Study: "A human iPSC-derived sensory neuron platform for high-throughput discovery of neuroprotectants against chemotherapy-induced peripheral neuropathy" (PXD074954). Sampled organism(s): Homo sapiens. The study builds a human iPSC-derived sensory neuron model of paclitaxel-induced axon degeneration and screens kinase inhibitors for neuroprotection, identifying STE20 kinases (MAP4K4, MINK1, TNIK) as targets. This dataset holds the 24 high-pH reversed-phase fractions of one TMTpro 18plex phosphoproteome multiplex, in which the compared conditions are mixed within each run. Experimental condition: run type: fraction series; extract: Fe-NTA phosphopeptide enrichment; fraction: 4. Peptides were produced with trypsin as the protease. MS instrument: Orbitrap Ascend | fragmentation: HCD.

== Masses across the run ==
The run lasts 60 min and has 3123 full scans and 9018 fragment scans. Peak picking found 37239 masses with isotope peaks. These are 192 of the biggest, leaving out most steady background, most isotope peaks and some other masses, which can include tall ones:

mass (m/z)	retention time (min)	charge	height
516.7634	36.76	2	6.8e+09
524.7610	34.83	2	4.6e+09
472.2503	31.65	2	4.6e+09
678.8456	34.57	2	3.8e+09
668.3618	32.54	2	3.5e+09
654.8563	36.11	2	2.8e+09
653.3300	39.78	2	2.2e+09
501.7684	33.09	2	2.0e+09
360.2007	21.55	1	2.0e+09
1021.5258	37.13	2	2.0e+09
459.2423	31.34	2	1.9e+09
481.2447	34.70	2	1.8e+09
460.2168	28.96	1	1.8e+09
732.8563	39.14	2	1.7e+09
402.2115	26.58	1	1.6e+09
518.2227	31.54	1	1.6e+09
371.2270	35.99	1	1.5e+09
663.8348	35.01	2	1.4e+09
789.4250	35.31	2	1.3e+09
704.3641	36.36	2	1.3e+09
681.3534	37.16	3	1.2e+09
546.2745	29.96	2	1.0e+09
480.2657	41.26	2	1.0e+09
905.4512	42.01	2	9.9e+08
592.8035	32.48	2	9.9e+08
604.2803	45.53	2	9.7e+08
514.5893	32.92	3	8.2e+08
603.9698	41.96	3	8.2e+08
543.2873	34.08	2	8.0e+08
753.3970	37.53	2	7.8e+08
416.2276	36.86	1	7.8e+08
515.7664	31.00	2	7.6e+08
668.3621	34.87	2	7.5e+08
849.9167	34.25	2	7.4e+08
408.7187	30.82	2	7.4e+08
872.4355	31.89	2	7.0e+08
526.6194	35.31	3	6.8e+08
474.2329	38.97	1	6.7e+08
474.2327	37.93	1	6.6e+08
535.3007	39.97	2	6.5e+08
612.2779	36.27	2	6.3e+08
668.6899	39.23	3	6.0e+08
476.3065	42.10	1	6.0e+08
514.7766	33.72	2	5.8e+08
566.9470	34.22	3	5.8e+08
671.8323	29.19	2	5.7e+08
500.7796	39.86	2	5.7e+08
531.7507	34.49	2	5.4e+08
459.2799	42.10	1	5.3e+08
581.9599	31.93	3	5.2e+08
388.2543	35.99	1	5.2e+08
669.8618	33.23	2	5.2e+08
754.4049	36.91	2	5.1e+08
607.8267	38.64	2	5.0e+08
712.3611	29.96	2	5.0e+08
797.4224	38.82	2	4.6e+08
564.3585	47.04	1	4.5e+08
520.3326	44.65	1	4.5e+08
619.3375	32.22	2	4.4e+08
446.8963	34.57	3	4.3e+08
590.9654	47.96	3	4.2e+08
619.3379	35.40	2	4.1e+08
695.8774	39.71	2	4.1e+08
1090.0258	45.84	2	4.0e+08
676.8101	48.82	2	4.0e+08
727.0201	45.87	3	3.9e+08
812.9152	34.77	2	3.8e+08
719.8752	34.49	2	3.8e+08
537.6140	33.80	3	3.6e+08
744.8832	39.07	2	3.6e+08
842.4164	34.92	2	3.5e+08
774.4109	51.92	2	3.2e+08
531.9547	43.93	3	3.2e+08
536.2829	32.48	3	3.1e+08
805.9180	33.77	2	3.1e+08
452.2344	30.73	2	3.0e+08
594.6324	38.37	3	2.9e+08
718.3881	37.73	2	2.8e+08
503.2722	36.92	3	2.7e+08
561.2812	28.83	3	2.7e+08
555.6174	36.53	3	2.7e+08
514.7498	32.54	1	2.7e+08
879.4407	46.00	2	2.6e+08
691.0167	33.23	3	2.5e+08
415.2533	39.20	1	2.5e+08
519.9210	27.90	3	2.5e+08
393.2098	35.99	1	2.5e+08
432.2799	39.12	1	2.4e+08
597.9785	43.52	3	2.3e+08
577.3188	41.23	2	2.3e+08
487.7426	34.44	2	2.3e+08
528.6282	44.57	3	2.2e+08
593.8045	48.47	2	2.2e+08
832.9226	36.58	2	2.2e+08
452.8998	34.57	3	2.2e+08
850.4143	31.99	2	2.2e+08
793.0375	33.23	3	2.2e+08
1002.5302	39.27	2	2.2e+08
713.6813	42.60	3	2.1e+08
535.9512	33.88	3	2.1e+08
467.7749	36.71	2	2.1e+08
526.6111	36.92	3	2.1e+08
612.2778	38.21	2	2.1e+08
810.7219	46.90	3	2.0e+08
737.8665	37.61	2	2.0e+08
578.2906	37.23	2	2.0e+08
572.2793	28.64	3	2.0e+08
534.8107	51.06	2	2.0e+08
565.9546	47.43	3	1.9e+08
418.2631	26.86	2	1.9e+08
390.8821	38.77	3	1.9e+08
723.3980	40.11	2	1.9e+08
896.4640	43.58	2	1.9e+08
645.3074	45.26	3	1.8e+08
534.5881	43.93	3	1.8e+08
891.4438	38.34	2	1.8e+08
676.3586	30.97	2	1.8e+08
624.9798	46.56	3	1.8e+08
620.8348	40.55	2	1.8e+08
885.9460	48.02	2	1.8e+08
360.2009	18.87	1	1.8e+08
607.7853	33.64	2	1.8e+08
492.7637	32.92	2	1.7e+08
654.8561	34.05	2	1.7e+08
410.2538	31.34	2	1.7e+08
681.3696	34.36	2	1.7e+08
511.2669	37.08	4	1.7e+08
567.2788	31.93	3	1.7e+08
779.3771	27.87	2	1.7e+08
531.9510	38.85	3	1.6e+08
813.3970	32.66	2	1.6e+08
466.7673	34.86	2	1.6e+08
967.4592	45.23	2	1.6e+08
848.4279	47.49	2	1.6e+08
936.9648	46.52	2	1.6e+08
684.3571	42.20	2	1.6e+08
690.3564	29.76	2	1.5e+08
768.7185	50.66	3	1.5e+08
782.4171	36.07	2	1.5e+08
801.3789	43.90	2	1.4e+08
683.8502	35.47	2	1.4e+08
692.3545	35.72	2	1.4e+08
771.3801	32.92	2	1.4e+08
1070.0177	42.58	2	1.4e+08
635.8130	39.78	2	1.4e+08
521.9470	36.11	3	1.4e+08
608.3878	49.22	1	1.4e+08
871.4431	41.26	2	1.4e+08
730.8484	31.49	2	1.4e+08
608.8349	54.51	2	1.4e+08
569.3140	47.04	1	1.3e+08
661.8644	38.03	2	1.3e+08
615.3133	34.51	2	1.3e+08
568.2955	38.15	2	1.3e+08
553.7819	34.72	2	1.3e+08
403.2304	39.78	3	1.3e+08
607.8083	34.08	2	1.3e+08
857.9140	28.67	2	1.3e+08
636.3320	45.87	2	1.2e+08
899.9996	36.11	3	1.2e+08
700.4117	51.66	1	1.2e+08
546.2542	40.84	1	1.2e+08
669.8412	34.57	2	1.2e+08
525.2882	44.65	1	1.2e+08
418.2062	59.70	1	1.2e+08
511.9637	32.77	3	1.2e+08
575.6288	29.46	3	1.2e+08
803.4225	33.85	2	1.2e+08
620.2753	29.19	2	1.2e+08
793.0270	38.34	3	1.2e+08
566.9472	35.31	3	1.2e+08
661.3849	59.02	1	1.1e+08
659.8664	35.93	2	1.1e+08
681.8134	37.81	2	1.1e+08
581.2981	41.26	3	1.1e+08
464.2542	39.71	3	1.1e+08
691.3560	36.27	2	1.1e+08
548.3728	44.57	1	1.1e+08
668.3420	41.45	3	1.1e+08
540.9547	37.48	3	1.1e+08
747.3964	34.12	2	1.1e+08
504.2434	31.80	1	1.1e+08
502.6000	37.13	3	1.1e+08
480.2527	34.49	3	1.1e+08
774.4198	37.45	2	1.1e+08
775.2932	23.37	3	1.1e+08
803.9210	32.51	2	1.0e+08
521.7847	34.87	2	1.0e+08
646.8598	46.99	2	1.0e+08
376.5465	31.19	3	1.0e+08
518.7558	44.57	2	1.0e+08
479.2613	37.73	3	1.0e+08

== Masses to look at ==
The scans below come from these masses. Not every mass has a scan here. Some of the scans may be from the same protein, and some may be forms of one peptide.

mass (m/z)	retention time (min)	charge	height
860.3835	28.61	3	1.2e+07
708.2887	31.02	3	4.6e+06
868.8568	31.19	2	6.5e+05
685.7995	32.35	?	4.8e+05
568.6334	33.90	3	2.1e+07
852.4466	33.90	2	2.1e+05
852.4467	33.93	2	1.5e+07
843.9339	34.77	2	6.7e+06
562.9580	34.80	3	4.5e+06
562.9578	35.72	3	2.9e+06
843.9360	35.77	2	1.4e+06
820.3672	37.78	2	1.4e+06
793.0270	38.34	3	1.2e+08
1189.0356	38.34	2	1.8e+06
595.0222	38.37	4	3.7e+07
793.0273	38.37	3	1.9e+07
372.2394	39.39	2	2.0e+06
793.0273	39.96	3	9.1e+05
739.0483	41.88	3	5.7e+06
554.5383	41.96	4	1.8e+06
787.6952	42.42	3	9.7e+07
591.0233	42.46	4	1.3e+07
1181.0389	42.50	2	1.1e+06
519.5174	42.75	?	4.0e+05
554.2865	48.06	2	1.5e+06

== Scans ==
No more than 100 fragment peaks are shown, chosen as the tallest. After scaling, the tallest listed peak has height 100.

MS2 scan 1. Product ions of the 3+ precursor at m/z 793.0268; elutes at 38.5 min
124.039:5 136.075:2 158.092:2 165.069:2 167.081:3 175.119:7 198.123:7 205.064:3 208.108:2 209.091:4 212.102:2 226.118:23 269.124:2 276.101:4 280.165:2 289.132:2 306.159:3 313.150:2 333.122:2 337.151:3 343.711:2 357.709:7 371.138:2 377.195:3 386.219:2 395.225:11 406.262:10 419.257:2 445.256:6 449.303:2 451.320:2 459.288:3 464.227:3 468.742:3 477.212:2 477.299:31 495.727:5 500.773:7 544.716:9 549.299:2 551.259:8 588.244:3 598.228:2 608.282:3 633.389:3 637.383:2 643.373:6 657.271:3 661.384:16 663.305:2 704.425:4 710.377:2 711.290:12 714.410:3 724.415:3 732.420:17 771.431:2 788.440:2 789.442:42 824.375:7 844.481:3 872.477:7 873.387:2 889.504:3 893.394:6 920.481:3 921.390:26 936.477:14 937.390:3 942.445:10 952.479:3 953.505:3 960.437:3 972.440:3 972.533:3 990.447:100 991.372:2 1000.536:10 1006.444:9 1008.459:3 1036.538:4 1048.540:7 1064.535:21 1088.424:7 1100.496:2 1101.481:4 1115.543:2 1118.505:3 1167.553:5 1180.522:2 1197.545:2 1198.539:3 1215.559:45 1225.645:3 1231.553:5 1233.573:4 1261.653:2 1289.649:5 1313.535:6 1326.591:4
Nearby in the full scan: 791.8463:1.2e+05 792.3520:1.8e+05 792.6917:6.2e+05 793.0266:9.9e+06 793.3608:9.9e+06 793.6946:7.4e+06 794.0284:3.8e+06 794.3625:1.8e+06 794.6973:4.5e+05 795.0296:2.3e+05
Peak annotations:
y1	175.119
y2	306.159
y3	377.195
y4	464.227
y5	551.259
y6	711.290
y7	824.375
y8	991.372
y9	1088.424
y9++	544.716
y11	1313.535
y11++	657.271
b1	406.262
b2	477.299
b4	661.384
b5	732.420
b6	789.442
b7	936.477
b8	1064.535
b10	1289.649
y1-NH3	158.092
y2-NH3	289.132
y8-H3PO4	893.394
y9-H3PO4	990.447
y9-H3PO4++	495.727
y10-H3PO4	1118.505
y11-H3PO4	1215.559
y11-H3PO4++	608.282
b2-H2O	459.288
b4-H2O	643.373
b5-H2O	714.410
b6-H2O	771.431
b7-CH4SO	872.477
b8-CH4SO	1000.536
b10-CH4SO	1225.645
a2	449.303
a4	633.389
a5	704.425
a8	1036.538
a10	1261.653
int. QP-CO	198.123
int. GM(+15.99)	205.064
int. QP	226.118
int. M(+15.99)Q	276.101
int. PSAG	313.150
int. GM(+15.99)Q	333.122
int. PSAGM(+15.99)Q	588.244
Call: (+304.21)-TAPSAGM(+15.99)QPQPS(+79.97)LC(+57.02)SSAMR
Reliability: confident
Protein: Calcium/calmodulin-dependent protein kinase type II subunit gamma (CAMK2G, Q13555)

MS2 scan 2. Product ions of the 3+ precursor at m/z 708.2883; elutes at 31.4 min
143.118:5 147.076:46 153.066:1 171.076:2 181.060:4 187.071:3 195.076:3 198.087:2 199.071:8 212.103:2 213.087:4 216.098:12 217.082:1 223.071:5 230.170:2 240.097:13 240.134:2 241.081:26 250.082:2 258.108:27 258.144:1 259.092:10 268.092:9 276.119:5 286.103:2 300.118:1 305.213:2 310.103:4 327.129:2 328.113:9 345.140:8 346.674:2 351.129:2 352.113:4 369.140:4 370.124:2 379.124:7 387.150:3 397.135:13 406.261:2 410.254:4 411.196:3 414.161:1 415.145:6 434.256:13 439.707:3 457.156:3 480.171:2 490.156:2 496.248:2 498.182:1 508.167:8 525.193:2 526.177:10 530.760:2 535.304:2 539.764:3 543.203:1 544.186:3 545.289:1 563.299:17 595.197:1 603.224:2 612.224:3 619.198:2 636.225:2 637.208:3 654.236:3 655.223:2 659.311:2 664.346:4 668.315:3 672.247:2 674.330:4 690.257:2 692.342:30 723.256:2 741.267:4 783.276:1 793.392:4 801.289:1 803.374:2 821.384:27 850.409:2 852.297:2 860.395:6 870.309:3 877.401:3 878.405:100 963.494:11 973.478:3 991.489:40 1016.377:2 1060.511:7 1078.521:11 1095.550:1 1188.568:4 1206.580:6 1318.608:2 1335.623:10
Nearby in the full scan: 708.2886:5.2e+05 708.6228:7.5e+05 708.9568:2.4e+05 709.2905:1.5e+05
Peak annotations:
y1	147.076
y2	276.119
b1	434.256
b2	563.299
b3	692.342
b4	821.384
b5	878.405
b6	991.489
b7	1078.521
b8	1206.580
b9	1335.623
y2-H2O	258.108
y2-NH3	259.092
y3-H2O	387.150
y5-H3PO4	603.224
y6-H3PO4	690.257
b2-H2O	545.289
b3-H2O	674.330
b4-H2O	803.374
b5-H2O	860.395
b6-H2O	973.478
b7-H2O	1060.511
b8-H2O	1188.568
a1	406.261
a2	535.304
a3	664.346
a4	793.392
a5	850.409
a6	963.494
int. EG	187.071
int. SQ-H2O	198.087
int. ES-H2O	199.071
int. SQ	216.098
int. ES	217.082
int. GIS-H2O	240.134
int. GIS	258.144
int. SQE-H2O	327.129
int. SQE	345.140
intact tag	305.213
Call: (+304.21)-EEEEGISQESS(+79.97)EEEQ
Reliability: leaning
Could also be: (+304.21)-EEEEGISQES(+79.97)SEEEQ [doubtful]
Protein: High mobility group protein HMG-I/HMG-Y (HMGA1, P17096)

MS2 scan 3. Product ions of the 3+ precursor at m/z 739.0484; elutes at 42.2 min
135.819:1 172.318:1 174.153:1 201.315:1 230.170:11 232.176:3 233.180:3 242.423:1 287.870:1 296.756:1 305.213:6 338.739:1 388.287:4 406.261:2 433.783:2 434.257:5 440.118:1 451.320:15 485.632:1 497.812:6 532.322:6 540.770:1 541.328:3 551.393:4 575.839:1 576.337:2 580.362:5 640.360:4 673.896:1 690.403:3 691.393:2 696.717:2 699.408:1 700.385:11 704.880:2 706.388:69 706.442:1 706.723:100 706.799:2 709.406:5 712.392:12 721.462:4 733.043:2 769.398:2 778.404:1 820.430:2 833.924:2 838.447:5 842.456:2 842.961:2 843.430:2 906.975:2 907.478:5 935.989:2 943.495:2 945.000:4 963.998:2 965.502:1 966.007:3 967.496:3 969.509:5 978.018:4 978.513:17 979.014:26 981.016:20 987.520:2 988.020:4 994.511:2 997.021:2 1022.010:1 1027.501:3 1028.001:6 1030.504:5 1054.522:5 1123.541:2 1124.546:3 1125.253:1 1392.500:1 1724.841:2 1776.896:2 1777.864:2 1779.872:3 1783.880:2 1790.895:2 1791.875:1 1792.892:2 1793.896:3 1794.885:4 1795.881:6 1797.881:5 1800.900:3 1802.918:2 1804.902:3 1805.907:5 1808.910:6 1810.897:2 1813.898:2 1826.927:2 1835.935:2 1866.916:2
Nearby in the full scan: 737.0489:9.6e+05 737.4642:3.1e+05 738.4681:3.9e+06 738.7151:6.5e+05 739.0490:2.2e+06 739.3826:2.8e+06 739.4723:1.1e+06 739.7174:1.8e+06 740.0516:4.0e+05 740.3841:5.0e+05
Peak annotations:
y1	451.320
y2	580.362
y3	709.406
y4	838.447
y5	967.496
y6	1054.522
b1	434.257
b2++	433.783
b3++	497.812
y3-H2O	691.393
y4-H2O	820.430
y7-H3PO4	1123.541
y9-H3PO4++	842.456
b4-H3PO4++	532.322
b5-H3PO4++	575.839
b6-H3PO4++	640.360
b7-H3PO4++	704.880
b8-H3PO4++	769.398
b9-H3PO4++	833.924
a1	406.261
prec-H3PO4+++	706.388
prec-H2O+++	733.043
intact tag	305.213
b5-H3PO4++ M+1	576.337
prec-H3PO4+++ M+1	706.723
y9-H3PO4++ M+1	842.961
Call: (+304.21)-EK(+304.21)QS(+79.97)SEEEEK(+304.21)
Reliability: fairly confident
Protein: Zinc transporter SLC39A7 (SLC39A7, Q92504)

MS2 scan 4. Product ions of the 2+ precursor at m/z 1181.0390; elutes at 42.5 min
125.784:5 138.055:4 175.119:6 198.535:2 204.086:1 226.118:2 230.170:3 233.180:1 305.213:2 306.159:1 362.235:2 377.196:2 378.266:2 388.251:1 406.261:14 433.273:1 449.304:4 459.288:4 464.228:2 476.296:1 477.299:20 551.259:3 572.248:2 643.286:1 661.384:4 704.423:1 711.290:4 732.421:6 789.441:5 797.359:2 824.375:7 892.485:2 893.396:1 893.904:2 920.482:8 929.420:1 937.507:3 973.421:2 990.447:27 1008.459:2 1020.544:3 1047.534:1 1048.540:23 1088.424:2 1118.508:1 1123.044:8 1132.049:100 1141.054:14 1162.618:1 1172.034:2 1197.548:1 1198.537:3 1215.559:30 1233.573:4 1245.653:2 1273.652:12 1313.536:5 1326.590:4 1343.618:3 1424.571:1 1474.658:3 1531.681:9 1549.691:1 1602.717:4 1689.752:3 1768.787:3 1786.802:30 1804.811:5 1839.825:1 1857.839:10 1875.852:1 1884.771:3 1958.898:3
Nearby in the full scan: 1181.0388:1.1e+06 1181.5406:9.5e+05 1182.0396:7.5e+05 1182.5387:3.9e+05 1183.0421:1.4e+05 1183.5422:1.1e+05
Relative to scan 1, this peptide measures about 16.00 Da lighter. The peaks in common include that scan's y2, y3, y4, y5, y6, y7, y9 and y11. Moved by the same mass: that scan's b7 to 920.482, b8 to 1048.540, b10 to 1273.652.
Peak annotations:
y1	175.119
y2	306.159
y3	377.196
y4	464.228
y5	551.259
y6	711.290
y7	824.375
y9	1088.424
y11	1313.536
y17	1884.771
b1	406.261
b2	477.299
b4	661.384
b5	732.421
b6	789.441
b7	920.482
b8	1048.540
b10	1273.652
y8-H3PO4	893.396
y9-H3PO4	990.447
y10-H3PO4	1118.508
y11-H3PO4	1215.559
y12-H3PO4	1343.618
y12-NH3	1424.571
y13-H3PO4	1474.658
y14-H3PO4	1531.681
y15-H3PO4	1602.717
y16-H3PO4	1689.752
y17-H3PO4	1786.802
y17-H3PO4++	893.904
y18-H3PO4	1857.839
y18-H3PO4++	929.420
b2-H2O	459.288
a1	378.266
a2	449.304
a5	704.423
a7	892.485
a8	1020.544
a10	1245.653
prec-H3PO4++	1132.049
prec-H2O++	1172.034
int. QP	226.118
int. PSAGMQ	572.248
intact tag	305.213
Call: (+304.21)-TAPSAGMQPQPS(+79.97)LC(+57.02)SSAMR
Reliability: confident
Protein: Calcium/calmodulin-dependent protein kinase type II subunit gamma (CAMK2G, Q13555)

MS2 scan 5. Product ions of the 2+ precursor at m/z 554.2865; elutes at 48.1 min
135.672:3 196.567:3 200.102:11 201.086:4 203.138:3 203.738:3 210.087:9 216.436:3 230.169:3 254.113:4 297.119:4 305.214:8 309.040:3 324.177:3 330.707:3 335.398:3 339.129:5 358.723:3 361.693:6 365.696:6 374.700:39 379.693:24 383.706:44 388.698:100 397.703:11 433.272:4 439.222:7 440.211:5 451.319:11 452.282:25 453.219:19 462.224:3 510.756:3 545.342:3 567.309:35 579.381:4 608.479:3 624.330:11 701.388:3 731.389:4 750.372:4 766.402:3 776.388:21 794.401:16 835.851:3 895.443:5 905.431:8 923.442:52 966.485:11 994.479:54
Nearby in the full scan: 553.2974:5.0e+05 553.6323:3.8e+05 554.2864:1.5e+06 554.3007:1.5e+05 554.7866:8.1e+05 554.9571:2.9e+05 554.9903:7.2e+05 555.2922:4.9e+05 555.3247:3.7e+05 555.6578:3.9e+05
Peak annotations: -
Call: not identified

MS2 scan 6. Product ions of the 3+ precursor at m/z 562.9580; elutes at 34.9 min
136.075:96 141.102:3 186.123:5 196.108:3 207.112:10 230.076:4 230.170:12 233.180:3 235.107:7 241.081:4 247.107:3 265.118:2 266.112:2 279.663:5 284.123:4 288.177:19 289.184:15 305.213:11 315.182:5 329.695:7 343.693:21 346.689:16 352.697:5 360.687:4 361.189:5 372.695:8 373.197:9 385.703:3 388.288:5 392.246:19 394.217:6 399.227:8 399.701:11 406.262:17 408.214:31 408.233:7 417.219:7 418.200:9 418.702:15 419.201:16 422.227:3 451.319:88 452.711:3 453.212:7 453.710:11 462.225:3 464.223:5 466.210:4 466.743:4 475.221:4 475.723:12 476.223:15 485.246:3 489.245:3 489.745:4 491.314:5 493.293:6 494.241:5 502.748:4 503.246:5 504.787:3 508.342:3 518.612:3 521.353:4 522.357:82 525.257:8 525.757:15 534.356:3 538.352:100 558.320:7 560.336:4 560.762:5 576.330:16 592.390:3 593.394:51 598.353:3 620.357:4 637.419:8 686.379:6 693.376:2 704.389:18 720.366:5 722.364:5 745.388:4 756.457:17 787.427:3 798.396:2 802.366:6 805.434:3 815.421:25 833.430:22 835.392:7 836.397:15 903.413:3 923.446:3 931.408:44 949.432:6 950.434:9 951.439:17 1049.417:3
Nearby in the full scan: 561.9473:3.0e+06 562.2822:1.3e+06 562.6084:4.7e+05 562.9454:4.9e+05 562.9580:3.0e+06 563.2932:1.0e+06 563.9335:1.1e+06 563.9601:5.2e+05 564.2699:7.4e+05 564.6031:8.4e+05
Peak annotations:
y1	451.319
y2	522.357
y3	593.394
y4	756.457
b1	406.262
b2	493.293
b4	802.366
b5	931.408
b3-H3PO4	576.330
b4-H3PO4	704.389
b5-H3PO4	833.430
a5	903.413
Y immonium	136.075
intact tag	305.213
Call: (+304.21)-TST(+79.97)QEYAAK(+304.21)
Reliability: fairly confident
Protein: Calcium/calmodulin-dependent protein kinase type II subunit gamma (CAMK2G, Q13555)

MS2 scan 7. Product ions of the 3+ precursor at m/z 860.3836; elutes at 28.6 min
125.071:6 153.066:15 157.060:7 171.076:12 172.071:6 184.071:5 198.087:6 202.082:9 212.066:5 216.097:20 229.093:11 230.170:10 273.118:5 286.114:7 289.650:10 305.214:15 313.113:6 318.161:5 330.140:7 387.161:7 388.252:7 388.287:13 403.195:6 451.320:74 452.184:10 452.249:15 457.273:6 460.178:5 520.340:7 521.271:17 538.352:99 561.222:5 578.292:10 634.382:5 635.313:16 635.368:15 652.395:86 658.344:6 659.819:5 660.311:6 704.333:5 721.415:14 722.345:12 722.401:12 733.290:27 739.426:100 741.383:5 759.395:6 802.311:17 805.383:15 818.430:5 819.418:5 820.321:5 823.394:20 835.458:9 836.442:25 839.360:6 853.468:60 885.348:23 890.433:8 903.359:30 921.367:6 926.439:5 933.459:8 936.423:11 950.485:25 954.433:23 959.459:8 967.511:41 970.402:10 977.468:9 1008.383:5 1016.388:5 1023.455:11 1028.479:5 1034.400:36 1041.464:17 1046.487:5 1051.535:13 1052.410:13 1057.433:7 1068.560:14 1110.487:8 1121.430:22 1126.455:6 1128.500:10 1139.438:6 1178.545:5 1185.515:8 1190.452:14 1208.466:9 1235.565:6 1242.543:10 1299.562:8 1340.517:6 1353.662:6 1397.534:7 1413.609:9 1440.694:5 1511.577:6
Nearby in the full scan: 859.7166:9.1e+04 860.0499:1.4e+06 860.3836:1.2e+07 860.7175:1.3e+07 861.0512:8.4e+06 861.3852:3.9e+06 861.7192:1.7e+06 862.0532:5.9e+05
Peak annotations:
y1	451.320
y2	538.352
y3	652.395
y4	739.426
y5	853.468
y6	967.511
y7	1068.560
y11	1353.662
y12	1440.694
b1	452.249
b4	733.290
b5	820.321
b6	921.367
b7	1052.410
b8	1139.438
b11	1340.517
b12	1397.534
b13	1511.577
y2-H2O	520.340
y3-H2O	634.382
y3-NH3	635.368
y4-H2O	721.415
y4-NH3	722.401
y5-H2O	835.458
y5-NH3	836.442
y6-NH3	950.485
y7-NH3	1051.535
b2-H3PO4	521.271
b3-H3PO4	578.292
b4-H3PO4	635.313
b5-H3PO4	722.345
b5-H2O	802.311
b6-H3PO4	823.394
b6-H2O	903.359
b7-H3PO4	954.433
b7-H2O	1034.400
b8-H3PO4	1041.464
b8-H2O	1121.430
b9-H3PO4	1128.500
b9-H2O	1208.466
b10-H3PO4	1185.515
b11-H3PO4	1242.543
b12-H3PO4	1299.562
b13-H3PO4	1413.609
int. GN	172.071
int. NS-H2O	184.071
int. NT-H2O	198.087
int. NS	202.082
int. NT	216.097
int. NN	229.093
int. GNT	273.118
int. GGGN	286.114
int. NTN	330.140
int. GNTN	387.161
intact tag	305.214
Call: (+304.21)-M(+15.99)S(+79.97)GGSTMSSGGGNTNNSNSK(+304.21)
Reliability: confident
Protein: LIM domain-binding protein 1 (LDB1, Q86U70)

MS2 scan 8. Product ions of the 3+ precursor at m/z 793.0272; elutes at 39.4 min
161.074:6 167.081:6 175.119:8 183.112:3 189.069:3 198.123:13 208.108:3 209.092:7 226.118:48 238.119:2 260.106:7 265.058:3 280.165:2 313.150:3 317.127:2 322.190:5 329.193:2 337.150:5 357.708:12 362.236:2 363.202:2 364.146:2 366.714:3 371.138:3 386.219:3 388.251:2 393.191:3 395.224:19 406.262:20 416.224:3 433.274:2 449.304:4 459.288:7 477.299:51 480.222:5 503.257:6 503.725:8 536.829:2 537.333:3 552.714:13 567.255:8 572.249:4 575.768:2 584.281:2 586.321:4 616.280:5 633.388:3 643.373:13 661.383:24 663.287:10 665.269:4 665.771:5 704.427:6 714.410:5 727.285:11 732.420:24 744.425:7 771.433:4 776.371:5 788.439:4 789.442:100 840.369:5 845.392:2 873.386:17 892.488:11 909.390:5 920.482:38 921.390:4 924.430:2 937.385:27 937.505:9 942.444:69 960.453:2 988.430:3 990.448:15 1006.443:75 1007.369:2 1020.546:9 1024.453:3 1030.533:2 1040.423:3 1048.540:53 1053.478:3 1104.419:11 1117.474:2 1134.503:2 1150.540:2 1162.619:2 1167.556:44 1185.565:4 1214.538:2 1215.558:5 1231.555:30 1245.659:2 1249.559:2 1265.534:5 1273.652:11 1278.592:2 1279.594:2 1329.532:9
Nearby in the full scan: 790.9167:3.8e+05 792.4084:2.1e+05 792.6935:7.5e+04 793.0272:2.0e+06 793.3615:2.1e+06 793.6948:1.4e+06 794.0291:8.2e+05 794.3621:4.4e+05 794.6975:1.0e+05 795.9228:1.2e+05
Same precursor as scan 1. A modification may sit on another residue here, which would move the fragments between the two sites. The peaks in common include that scan's b1, b2, b4, b5, b6 and y1.
Peak annotations:
y1	175.119
y3	393.191
y4	480.222
y5	567.255
y6	727.285
y6++	364.146
y7	840.369
y8	1007.369
y9	1104.419
y9++	552.714
y11	1329.532
y11++	665.269
b1	406.262
b2	477.299
b4	661.383
b5	732.420
b6	789.442
b7	920.482
b8	1048.540
b10	1273.652
y3-CH4SO	329.193
y4-CH4SO	416.224
y5-CH4SO	503.257
y6-CH4SO	663.287
y7-CH4SO	776.371
y8-H3PO4	909.390
y9-H3PO4	1006.443
y9-CH4SO	1040.423
y9-H3PO4++	503.725
y10-H3PO4	1134.503
y11-H3PO4	1231.555
y11-CH4SO	1265.534
y11-H3PO4++	616.280
b2-H2O	459.288
b4-H2O	643.373
b5-H2O	714.410
b6-H2O	771.433
b8-H2O	1030.533
a2	449.304
a4	633.388
a5	704.427
a7	892.488
a8	1020.546
a10	1245.659
int. GM-CO	161.074
int. GM	189.069
int. QP-CO	198.123
int. QP	226.118
int. MQ	260.106
int. PS(+79.97)	265.058
int. PSAG	313.150
int. GMQ	317.127
int. PSAGMQ	572.249
y11++ M+1	665.771
Call: (+304.21)-TAPSAGMQPQPS(+79.97)LC(+57.02)SSAM(+15.99)R
Reliability: confident
Protein: Calcium/calmodulin-dependent protein kinase type II subunit gamma (CAMK2G, Q13555)

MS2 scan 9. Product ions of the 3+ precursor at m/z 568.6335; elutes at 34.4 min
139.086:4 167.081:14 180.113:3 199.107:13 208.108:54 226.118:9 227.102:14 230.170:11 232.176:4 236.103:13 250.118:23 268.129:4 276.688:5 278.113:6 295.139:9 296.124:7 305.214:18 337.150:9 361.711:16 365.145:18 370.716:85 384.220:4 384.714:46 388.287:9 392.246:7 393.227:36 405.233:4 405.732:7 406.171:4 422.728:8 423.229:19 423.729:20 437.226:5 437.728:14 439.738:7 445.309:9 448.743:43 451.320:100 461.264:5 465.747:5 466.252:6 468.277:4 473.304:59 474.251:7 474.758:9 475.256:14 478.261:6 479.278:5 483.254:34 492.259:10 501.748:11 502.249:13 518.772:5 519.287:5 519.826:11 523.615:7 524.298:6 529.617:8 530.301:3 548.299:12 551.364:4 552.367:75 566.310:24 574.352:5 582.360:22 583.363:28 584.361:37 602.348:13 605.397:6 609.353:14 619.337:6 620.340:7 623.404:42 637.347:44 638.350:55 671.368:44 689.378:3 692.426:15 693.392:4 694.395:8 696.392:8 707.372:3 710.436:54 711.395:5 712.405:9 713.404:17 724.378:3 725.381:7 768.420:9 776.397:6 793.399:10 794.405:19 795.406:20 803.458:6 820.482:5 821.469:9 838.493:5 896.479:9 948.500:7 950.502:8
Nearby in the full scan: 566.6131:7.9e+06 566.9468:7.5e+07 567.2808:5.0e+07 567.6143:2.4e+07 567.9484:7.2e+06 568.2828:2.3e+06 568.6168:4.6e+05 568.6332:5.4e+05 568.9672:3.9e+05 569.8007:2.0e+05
Peak annotations:
y1	451.320
y2	552.367
y2++	276.688
y3	623.404
y4	710.436
y5	838.493
y6++	468.277
b2	473.304
b3	602.348
y3-H2O	605.397
y4-H2O	692.426
y5-H2O	820.482
y5-NH3	821.469
b4-H3PO4	671.368
b5-H3PO4	768.420
b6-H3PO4	896.479
a2	445.309
a3	574.352
intact tag	305.214
Call: (+304.21)-PAES(+79.97)PQSATK(+304.21)
Reliability: confident
Protein: Zinc finger protein 318 (ZNF318, Q5VUA4)

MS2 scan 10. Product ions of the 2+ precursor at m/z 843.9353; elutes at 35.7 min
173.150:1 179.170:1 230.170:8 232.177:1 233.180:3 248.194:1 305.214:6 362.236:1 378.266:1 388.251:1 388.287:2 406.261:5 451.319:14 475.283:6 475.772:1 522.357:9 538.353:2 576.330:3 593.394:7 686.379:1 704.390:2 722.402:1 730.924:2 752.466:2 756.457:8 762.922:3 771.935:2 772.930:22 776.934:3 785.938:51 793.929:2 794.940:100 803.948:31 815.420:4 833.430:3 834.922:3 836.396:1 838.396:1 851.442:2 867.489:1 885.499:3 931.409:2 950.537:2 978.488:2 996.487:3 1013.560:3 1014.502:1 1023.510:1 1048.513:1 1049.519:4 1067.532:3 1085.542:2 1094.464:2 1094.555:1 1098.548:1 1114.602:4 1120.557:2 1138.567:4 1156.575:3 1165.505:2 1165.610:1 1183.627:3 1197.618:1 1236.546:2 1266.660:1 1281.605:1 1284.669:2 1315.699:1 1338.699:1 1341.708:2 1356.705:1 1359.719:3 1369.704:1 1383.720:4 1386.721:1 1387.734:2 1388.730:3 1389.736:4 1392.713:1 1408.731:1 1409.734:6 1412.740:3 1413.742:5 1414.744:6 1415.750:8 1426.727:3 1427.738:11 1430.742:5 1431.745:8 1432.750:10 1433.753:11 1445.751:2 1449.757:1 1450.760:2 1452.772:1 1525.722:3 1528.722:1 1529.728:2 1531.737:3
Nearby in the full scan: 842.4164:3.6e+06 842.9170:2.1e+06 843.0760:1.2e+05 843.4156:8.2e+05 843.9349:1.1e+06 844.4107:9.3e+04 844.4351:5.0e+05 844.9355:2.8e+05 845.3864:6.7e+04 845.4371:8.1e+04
The same neutral mass as scan 6, at another charge. A modification may sit on another residue here, which would move the fragments between the two sites. The peaks in common include that scan's b1, b5, y1, y2, y3 and y4.
Peak annotations:
y1	451.319
y2	522.357
y3	593.394
y4	756.457
y5	885.499
y6	1013.560
y7	1114.602
y8	1281.605
b1	406.261
b5	931.409
b6	1094.464
b7	1165.505
b8	1236.546
y5-H2O	867.489
y8-H3PO4	1183.627
b2-H3PO4	475.283
b3-H3PO4	576.330
b4-H3PO4	704.390
b5-H3PO4	833.430
b6-H3PO4	996.487
b7-H3PO4	1067.532
b8-H3PO4	1138.567
a1	378.266
prec-H3PO4++	794.940
prec-H2O++	834.922
intact tag	305.214
Call: (+304.21)-TS(+79.97)TQEYAAK(+304.21)
Reliability: confident
Protein: Calcium/calmodulin-dependent protein kinase type II subunit gamma (CAMK2G, Q13555)

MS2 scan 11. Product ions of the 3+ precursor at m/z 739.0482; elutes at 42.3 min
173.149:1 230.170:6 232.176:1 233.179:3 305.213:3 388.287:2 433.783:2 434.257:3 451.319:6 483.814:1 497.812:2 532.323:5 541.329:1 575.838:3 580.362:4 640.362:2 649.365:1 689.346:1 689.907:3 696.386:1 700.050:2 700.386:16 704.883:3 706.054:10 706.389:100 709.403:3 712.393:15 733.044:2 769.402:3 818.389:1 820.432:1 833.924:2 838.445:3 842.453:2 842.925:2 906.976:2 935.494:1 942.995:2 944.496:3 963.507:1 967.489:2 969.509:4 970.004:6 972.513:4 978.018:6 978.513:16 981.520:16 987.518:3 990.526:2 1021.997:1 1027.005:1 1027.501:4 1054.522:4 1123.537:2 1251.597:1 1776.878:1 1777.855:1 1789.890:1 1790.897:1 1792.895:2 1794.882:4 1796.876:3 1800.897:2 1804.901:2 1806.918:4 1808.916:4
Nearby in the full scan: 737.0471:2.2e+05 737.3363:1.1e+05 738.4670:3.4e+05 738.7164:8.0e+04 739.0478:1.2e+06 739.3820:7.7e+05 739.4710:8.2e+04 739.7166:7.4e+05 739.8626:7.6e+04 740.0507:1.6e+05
The same precursor as scan 3 and at about the same time. The peaks in common include scan 3's b2++, b3++, y1, y2, y3, y4, y5 and y6.
Peak annotations:
y1	451.319
y2	580.362
y3	709.403
y4	838.445
y5	967.489
y6	1054.522
b1	434.257
b2++	433.783
b3++	497.812
b6++	689.346
b8++	818.389
y4-H2O	820.432
y7-H3PO4	1123.537
y8-H3PO4	1251.597
y9-H3PO4++	842.453
b4-H3PO4++	532.323
b5-H3PO4++	575.838
b6-H3PO4++	640.362
b7-H3PO4++	704.883
b8-H3PO4++	769.402
b9-H3PO4++	833.924
prec-H3PO4+++	706.389
prec-H2O+++	733.044
intact tag	305.213
Call: (+304.21)-EK(+304.21)QS(+79.97)SEEEEK(+304.21)
Reliability: fairly confident
Protein: Zinc transporter SLC39A7 (SLC39A7, Q92504)

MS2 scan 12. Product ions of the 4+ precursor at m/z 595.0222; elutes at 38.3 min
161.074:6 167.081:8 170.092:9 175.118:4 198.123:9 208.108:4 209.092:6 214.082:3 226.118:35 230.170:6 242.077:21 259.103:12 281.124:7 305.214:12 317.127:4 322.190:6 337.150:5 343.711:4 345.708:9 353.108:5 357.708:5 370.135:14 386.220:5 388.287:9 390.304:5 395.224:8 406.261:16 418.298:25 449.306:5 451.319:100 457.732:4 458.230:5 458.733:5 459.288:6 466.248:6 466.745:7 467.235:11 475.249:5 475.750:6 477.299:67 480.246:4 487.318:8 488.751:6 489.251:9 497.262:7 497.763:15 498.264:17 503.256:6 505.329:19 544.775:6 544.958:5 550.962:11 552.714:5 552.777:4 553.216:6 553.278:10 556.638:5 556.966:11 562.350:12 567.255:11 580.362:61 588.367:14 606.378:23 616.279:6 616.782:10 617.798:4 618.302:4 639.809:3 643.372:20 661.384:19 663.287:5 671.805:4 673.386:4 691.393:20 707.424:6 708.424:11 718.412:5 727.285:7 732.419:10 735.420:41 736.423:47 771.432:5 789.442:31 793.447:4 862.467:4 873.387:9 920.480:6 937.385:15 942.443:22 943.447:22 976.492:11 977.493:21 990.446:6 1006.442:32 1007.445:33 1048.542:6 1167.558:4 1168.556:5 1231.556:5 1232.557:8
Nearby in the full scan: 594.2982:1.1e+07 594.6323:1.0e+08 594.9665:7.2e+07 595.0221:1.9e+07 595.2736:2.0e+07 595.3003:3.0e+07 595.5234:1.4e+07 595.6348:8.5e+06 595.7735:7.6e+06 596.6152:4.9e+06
Same neutral mass as scan 8, in a different charge state. Shared peaks include that scan's b5, b6, b7, b8, y1, y5, y6 and y9++.
Peak annotations:
y1	175.118
y5	567.255
y6	727.285
y9++	552.714
b1	406.261
b2	477.299
b4	661.384
b5	732.419
b6	789.442
b7	920.480
b8	1048.542
y5-CH4SO	503.256
y6-CH4SO	663.287
y9-H3PO4	1006.442
y11-H3PO4	1231.556
y11-H3PO4++	616.279
b2-H2O	459.288
b4-H2O	643.372
b6-H2O	771.432
a2	449.306
int. GMQ	317.127
intact tag	305.214
y9++ M+1	553.216
y9-H3PO4 M+1	1007.445
y11-H3PO4 M+1	1232.557
Call: (+304.21)-TAPSAGMQPQPS(+79.97)LC(+57.02)SSAM(+15.99)R
Reliability: confident
Protein: Calcium/calmodulin-dependent protein kinase type II subunit gamma (CAMK2G, Q13555)

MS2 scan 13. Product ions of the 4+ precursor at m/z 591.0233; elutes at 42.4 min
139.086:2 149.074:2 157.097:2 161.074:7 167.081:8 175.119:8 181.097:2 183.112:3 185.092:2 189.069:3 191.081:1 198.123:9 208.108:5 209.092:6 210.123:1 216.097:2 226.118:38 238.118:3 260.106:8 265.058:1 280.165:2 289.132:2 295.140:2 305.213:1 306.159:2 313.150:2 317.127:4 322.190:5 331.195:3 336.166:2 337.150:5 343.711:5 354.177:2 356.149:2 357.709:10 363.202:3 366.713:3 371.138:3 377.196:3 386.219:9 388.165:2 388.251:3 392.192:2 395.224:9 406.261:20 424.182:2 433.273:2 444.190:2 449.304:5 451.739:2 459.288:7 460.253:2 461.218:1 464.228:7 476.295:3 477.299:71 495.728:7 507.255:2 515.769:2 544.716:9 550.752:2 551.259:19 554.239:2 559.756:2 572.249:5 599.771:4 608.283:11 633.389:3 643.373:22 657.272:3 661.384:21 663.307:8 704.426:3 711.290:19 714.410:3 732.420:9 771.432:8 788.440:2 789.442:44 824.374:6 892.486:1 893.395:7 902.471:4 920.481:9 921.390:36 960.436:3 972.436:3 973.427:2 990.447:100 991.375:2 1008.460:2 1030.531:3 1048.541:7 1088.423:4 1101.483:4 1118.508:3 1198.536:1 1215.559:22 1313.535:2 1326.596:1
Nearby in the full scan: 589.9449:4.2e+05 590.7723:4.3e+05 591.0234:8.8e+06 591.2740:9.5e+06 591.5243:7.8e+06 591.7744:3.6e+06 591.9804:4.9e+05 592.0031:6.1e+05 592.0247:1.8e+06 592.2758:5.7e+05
Same neutral mass as scan 4, at another charge and at about the same time. The peaks in common include scan 4's y2, y3, y4, y5, y6, y7, y9 and y11.
Peak annotations:
y1	175.119
y2	306.159
y3	377.196
y4	464.228
y5	551.259
y6	711.290
y6++	356.149
y7	824.374
y8	991.375
y9	1088.423
y9++	544.716
y11	1313.535
y11++	657.272
b1	406.261
b2	477.299
b4	661.384
b5	732.420
b6	789.442
b7	920.481
b8	1048.541
y2-NH3	289.132
y8-H3PO4	893.395
y9-H3PO4	990.447
y9-H3PO4++	495.728
y10-H3PO4	1118.508
y10-H3PO4++	559.756
y11-H3PO4	1215.559
y11-H3PO4++	608.283
b2-H2O	459.288
b4-H2O	643.373
b5-H2O	714.410
b6-H2O	771.432
b7-H2O	902.471
b8-H2O	1030.531
a2	449.304
a4	633.389
a5	704.426
a7	892.486
int. PS-CO	157.097
int. GM-CO	161.074
int. PS-H2O	167.081
int. PS	185.092
int. GM	189.069
int. QP-CO	198.123
int. SAG	216.097
int. QP	226.118
int. MQ	260.106
int. PS(+79.97)	265.058
int. PSAG	313.150
int. GMQ	317.127
int. QPQ	354.177
int. AGMQ	388.165
int. PSAGM	444.190
int. PSAGMQ	572.249
intact tag	305.213
Call: (+304.21)-TAPSAGMQPQPS(+79.97)LC(+57.02)SSAMR
Reliability: confident
Protein: Calcium/calmodulin-dependent protein kinase type II subunit gamma (CAMK2G, Q13555)

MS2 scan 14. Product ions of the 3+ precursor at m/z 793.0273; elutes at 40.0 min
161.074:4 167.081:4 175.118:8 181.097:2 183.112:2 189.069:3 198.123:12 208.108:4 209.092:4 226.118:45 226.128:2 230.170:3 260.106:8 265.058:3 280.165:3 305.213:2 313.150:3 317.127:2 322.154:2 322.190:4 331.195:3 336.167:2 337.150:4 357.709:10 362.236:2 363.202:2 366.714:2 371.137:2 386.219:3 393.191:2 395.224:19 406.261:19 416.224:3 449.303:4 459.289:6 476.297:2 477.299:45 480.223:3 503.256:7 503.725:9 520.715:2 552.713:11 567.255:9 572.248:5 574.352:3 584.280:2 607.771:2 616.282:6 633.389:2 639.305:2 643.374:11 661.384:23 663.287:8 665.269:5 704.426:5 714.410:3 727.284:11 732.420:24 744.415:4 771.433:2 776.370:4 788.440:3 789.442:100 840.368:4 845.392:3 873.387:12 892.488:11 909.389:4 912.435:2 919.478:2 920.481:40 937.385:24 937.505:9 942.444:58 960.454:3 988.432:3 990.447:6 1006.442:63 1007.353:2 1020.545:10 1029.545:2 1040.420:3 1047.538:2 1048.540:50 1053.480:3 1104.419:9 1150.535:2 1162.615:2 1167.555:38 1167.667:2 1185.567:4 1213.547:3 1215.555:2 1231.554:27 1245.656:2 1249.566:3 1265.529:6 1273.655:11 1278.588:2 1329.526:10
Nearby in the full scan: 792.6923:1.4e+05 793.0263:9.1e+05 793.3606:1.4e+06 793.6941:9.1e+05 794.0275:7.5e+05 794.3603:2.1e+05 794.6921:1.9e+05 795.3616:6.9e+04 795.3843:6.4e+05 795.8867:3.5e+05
The same precursor as scan 8. Recurring here: that scan's y4, y5, y6, y7, y9, y9++, y11 and y11++.
Peak annotations:
y1	175.118
y2	322.154
y3	393.191
y4	480.223
y5	567.255
y6	727.284
y7	840.368
y9	1104.419
y9++	552.713
y11	1329.526
y11++	665.269
b1	406.261
b2	477.299
b3	574.352
b4	661.384
b5	732.420
b6	789.442
b7	920.481
b8	1048.540
b10	1273.655
y4-CH4SO	416.224
y5-CH4SO	503.256
y6-CH4SO	663.287
y7-CH4SO	776.370
y8-H3PO4	909.389
y9-H3PO4	1006.442
y9-CH4SO	1040.420
y9-H3PO4++	503.725
y9-CH4SO++	520.715
y11-H3PO4	1231.554
y11-CH4SO	1265.529
y11-H3PO4++	616.282
b2-H2O	459.289
b4-H2O	643.374
b5-H2O	714.410
b6-H2O	771.433
a2	449.303
a4	633.389
a5	704.426
a7	892.488
a8	1020.545
a10	1245.656
int. GM-CO	161.074
int. GM	189.069
int. QP-CO	198.123
int. QP	226.118
int. MQ	260.106
int. PS(+79.97)	265.058
int. PSAG	313.150
int. GMQ	317.127
int. PSAGMQ	572.248
intact tag	305.213
Call: (+304.21)-TAPSAGMQPQPS(+79.97)LC(+57.02)SSAM(+15.99)R
Reliability: confident
Protein: Calcium/calmodulin-dependent protein kinase type II subunit gamma (CAMK2G, Q13555)

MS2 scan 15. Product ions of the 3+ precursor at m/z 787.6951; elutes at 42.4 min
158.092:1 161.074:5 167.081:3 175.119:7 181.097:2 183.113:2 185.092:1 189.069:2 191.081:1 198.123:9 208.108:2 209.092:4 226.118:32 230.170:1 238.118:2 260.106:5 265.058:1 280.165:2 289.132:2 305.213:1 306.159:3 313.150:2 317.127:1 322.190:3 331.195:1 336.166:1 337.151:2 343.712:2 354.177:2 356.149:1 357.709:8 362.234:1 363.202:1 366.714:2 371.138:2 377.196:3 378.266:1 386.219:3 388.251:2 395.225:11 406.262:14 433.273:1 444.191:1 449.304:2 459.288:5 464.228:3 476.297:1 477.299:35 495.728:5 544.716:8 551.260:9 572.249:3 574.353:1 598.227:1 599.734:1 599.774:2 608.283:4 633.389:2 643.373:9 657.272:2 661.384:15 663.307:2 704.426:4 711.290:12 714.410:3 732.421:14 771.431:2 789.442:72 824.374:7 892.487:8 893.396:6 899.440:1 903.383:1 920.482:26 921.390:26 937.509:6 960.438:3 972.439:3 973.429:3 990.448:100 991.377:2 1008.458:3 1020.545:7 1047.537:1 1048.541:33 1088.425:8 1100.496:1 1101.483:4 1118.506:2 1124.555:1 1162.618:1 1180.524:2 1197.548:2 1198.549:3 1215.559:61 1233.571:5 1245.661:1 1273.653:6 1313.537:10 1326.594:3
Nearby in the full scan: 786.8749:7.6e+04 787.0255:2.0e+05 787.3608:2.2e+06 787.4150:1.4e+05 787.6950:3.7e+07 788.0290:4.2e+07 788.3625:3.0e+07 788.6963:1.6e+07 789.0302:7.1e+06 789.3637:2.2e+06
Same neutral mass as scan 4, in a different charge state and at about the same time. Recurring here: scan 4's y2, y3, y4, y5, y6, y7, y9 and y11.
Peak annotations:
y1	175.119
y2	306.159
y3	377.196
y4	464.228
y5	551.260
y6	711.290
y6++	356.149
y7	824.374
y8	991.377
y9	1088.425
y9++	544.716
y11	1313.537
y11++	657.272
b1	406.262
b2	477.299
b3	574.353
b4	661.384
b5	732.421
b6	789.442
b7	920.482
b8	1048.541
b10	1273.653
y1-NH3	158.092
y2-NH3	289.132
y8-H3PO4	893.396
y9-H3PO4	990.448
y9-H3PO4++	495.728
y10-H3PO4	1118.506
y10-H2O++	599.734
y11-H3PO4	1215.559
y11-H3PO4++	608.283
b2-H2O	459.288
b4-H2O	643.373
b5-H2O	714.410
b6-H2O	771.431
a1	378.266
a2	449.304
a4	633.389
a5	704.426
a7	892.487
a8	1020.545
a10	1245.661
int. GM-CO	161.074
int. PS-H2O	167.081
int. PS	185.092
int. GM	189.069
int. QP-CO	198.123
int. QP	226.118
int. MQ	260.106
int. PS(+79.97)	265.058
int. PSAG	313.150
int. GMQ	317.127
int. QPQ	354.177
int. PSAGM	444.191
int. PSAGMQ	572.249
intact tag	305.213
Call: (+304.21)-TAPSAGMQPQPS(+79.97)LC(+57.02)SSAMR
Reliability: confident
Protein: Calcium/calmodulin-dependent protein kinase type II subunit gamma (CAMK2G, Q13555)

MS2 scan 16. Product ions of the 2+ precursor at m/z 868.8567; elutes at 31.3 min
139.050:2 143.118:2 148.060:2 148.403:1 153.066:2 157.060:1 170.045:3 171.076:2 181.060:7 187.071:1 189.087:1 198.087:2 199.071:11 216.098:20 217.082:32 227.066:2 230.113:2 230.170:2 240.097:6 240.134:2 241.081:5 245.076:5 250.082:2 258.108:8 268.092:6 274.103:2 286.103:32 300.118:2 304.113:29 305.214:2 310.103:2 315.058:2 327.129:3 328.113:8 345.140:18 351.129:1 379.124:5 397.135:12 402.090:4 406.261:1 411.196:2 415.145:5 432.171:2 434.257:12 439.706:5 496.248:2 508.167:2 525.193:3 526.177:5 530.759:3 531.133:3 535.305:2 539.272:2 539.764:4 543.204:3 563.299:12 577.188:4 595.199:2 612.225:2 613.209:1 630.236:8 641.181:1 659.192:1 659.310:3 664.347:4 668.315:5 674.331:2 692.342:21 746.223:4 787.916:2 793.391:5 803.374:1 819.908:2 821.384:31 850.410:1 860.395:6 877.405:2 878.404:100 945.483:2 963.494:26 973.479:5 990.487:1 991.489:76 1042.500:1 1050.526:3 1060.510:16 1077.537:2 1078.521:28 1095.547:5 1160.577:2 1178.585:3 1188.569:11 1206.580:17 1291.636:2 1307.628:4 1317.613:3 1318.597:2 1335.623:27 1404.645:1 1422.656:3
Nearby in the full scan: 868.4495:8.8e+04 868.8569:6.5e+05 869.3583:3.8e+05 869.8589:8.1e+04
Peak annotations:
y1	148.060
y2	315.058
y3	402.090
y4	531.133
y5	659.192
y6	746.223
b1	434.257
b2	563.299
b3	692.342
b4	821.384
b5	878.404
b6	991.489
b7	1078.521
b8	1206.580
b9	1335.623
b10	1422.656
y2-H3PO4	217.082
y3-H3PO4	304.113
y5-H2O	641.181
b3-H2O	674.331
b4-H2O	803.374
b5-H2O	860.395
b6-H2O	973.479
b7-H2O	1060.510
b8-H2O	1188.569
b9-H2O	1317.613
b9-NH3	1318.597
b10-H2O	1404.645
a1	406.261
a2	535.305
a3	664.347
a4	793.391
a5	850.410
a6	963.494
a7	1050.526
a8	1178.585
a9	1307.628
int. EG	187.071
int. SQ-H2O	198.087
int. SQ	216.098
int. QE-CO	230.113
int. QE-H2O	240.097
int. QE	258.108
int. SQE-H2O	327.129
int. SQE	345.140
int. SQES	432.171
intact tag	305.214
Call: (+304.21)-EEEEGISQESS(+79.97)E
Reliability: confident
Protein: High mobility group protein HMG-I/HMG-Y (HMGA1, P17096)

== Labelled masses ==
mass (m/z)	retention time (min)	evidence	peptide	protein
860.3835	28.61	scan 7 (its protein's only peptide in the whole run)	(+304.21)-M(+15.99)S(+79.97)GGSTMSSGGGNTNNSNSK(+304.21)	LDB1 (rests on one peptide)
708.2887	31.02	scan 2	(+304.21)-EEEEGISQESS(+79.97)EEEQ (site uncertain)	HMGA1
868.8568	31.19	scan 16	(+304.21)-EEEEGISQESS(+79.97)E	HMGA1
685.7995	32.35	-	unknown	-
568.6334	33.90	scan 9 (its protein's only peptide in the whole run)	(+304.21)-PAES(+79.97)PQSATK(+304.21)	ZNF318 (rests on one peptide)
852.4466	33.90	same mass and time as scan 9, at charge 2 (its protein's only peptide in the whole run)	(+304.21)-PAES(+79.97)PQSATK(+304.21)	ZNF318 (rests on one peptide)
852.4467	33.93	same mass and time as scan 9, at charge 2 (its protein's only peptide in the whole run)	(+304.21)-PAES(+79.97)PQSATK(+304.21)	ZNF318 (rests on one peptide)
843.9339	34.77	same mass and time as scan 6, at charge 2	(+304.21)-TST(+79.97)QEYAAK(+304.21)	CAMK2G
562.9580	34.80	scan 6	(+304.21)-TST(+79.97)QEYAAK(+304.21)	CAMK2G
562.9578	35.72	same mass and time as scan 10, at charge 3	(+304.21)-TS(+79.97)TQEYAAK(+304.21)	CAMK2G
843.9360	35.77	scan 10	(+304.21)-TS(+79.97)TQEYAAK(+304.21)	CAMK2G
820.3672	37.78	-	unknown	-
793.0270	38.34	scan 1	(+304.21)-TAPSAGM(+15.99)QPQPS(+79.97)LC(+57.02)SSAMR	CAMK2G
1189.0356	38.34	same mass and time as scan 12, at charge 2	(+304.21)-TAPSAGMQPQPS(+79.97)LC(+57.02)SSAM(+15.99)R	CAMK2G
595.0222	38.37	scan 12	(+304.21)-TAPSAGMQPQPS(+79.97)LC(+57.02)SSAM(+15.99)R	CAMK2G
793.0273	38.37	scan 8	(+304.21)-TAPSAGMQPQPS(+79.97)LC(+57.02)SSAM(+15.99)R	CAMK2G
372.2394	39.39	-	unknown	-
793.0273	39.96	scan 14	(+304.21)-TAPSAGMQPQPS(+79.97)LC(+57.02)SSAM(+15.99)R	CAMK2G
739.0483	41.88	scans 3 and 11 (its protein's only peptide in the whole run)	(+304.21)-EK(+304.21)QS(+79.97)SEEEEK(+304.21)	SLC39A7 (rests on one peptide)
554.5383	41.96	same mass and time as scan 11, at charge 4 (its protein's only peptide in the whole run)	(+304.21)-EK(+304.21)QS(+79.97)SEEEEK(+304.21)	SLC39A7 (rests on one peptide)
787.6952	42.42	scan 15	(+304.21)-TAPSAGMQPQPS(+79.97)LC(+57.02)SSAMR	CAMK2G
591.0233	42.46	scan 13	(+304.21)-TAPSAGMQPQPS(+79.97)LC(+57.02)SSAMR	CAMK2G
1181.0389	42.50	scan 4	(+304.21)-TAPSAGMQPQPS(+79.97)LC(+57.02)SSAMR	CAMK2G
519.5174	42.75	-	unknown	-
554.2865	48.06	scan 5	unknown	-

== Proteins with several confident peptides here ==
- Scans 1, 4, 6, 8, 10, 12, 13, 14 and 15: 2 peptides of Calcium/calmodulin-dependent protein kinase type II subunit gamma (CAMK2G, Q13555). These scans cover residues 35-43 and 408-426 of its 558 residues.
- Scans 2 and 16: 2 peptides of High mobility group protein HMG-I/HMG-Y (HMGA1, P17096). These scans cover residues 93-107 of its 107 residues.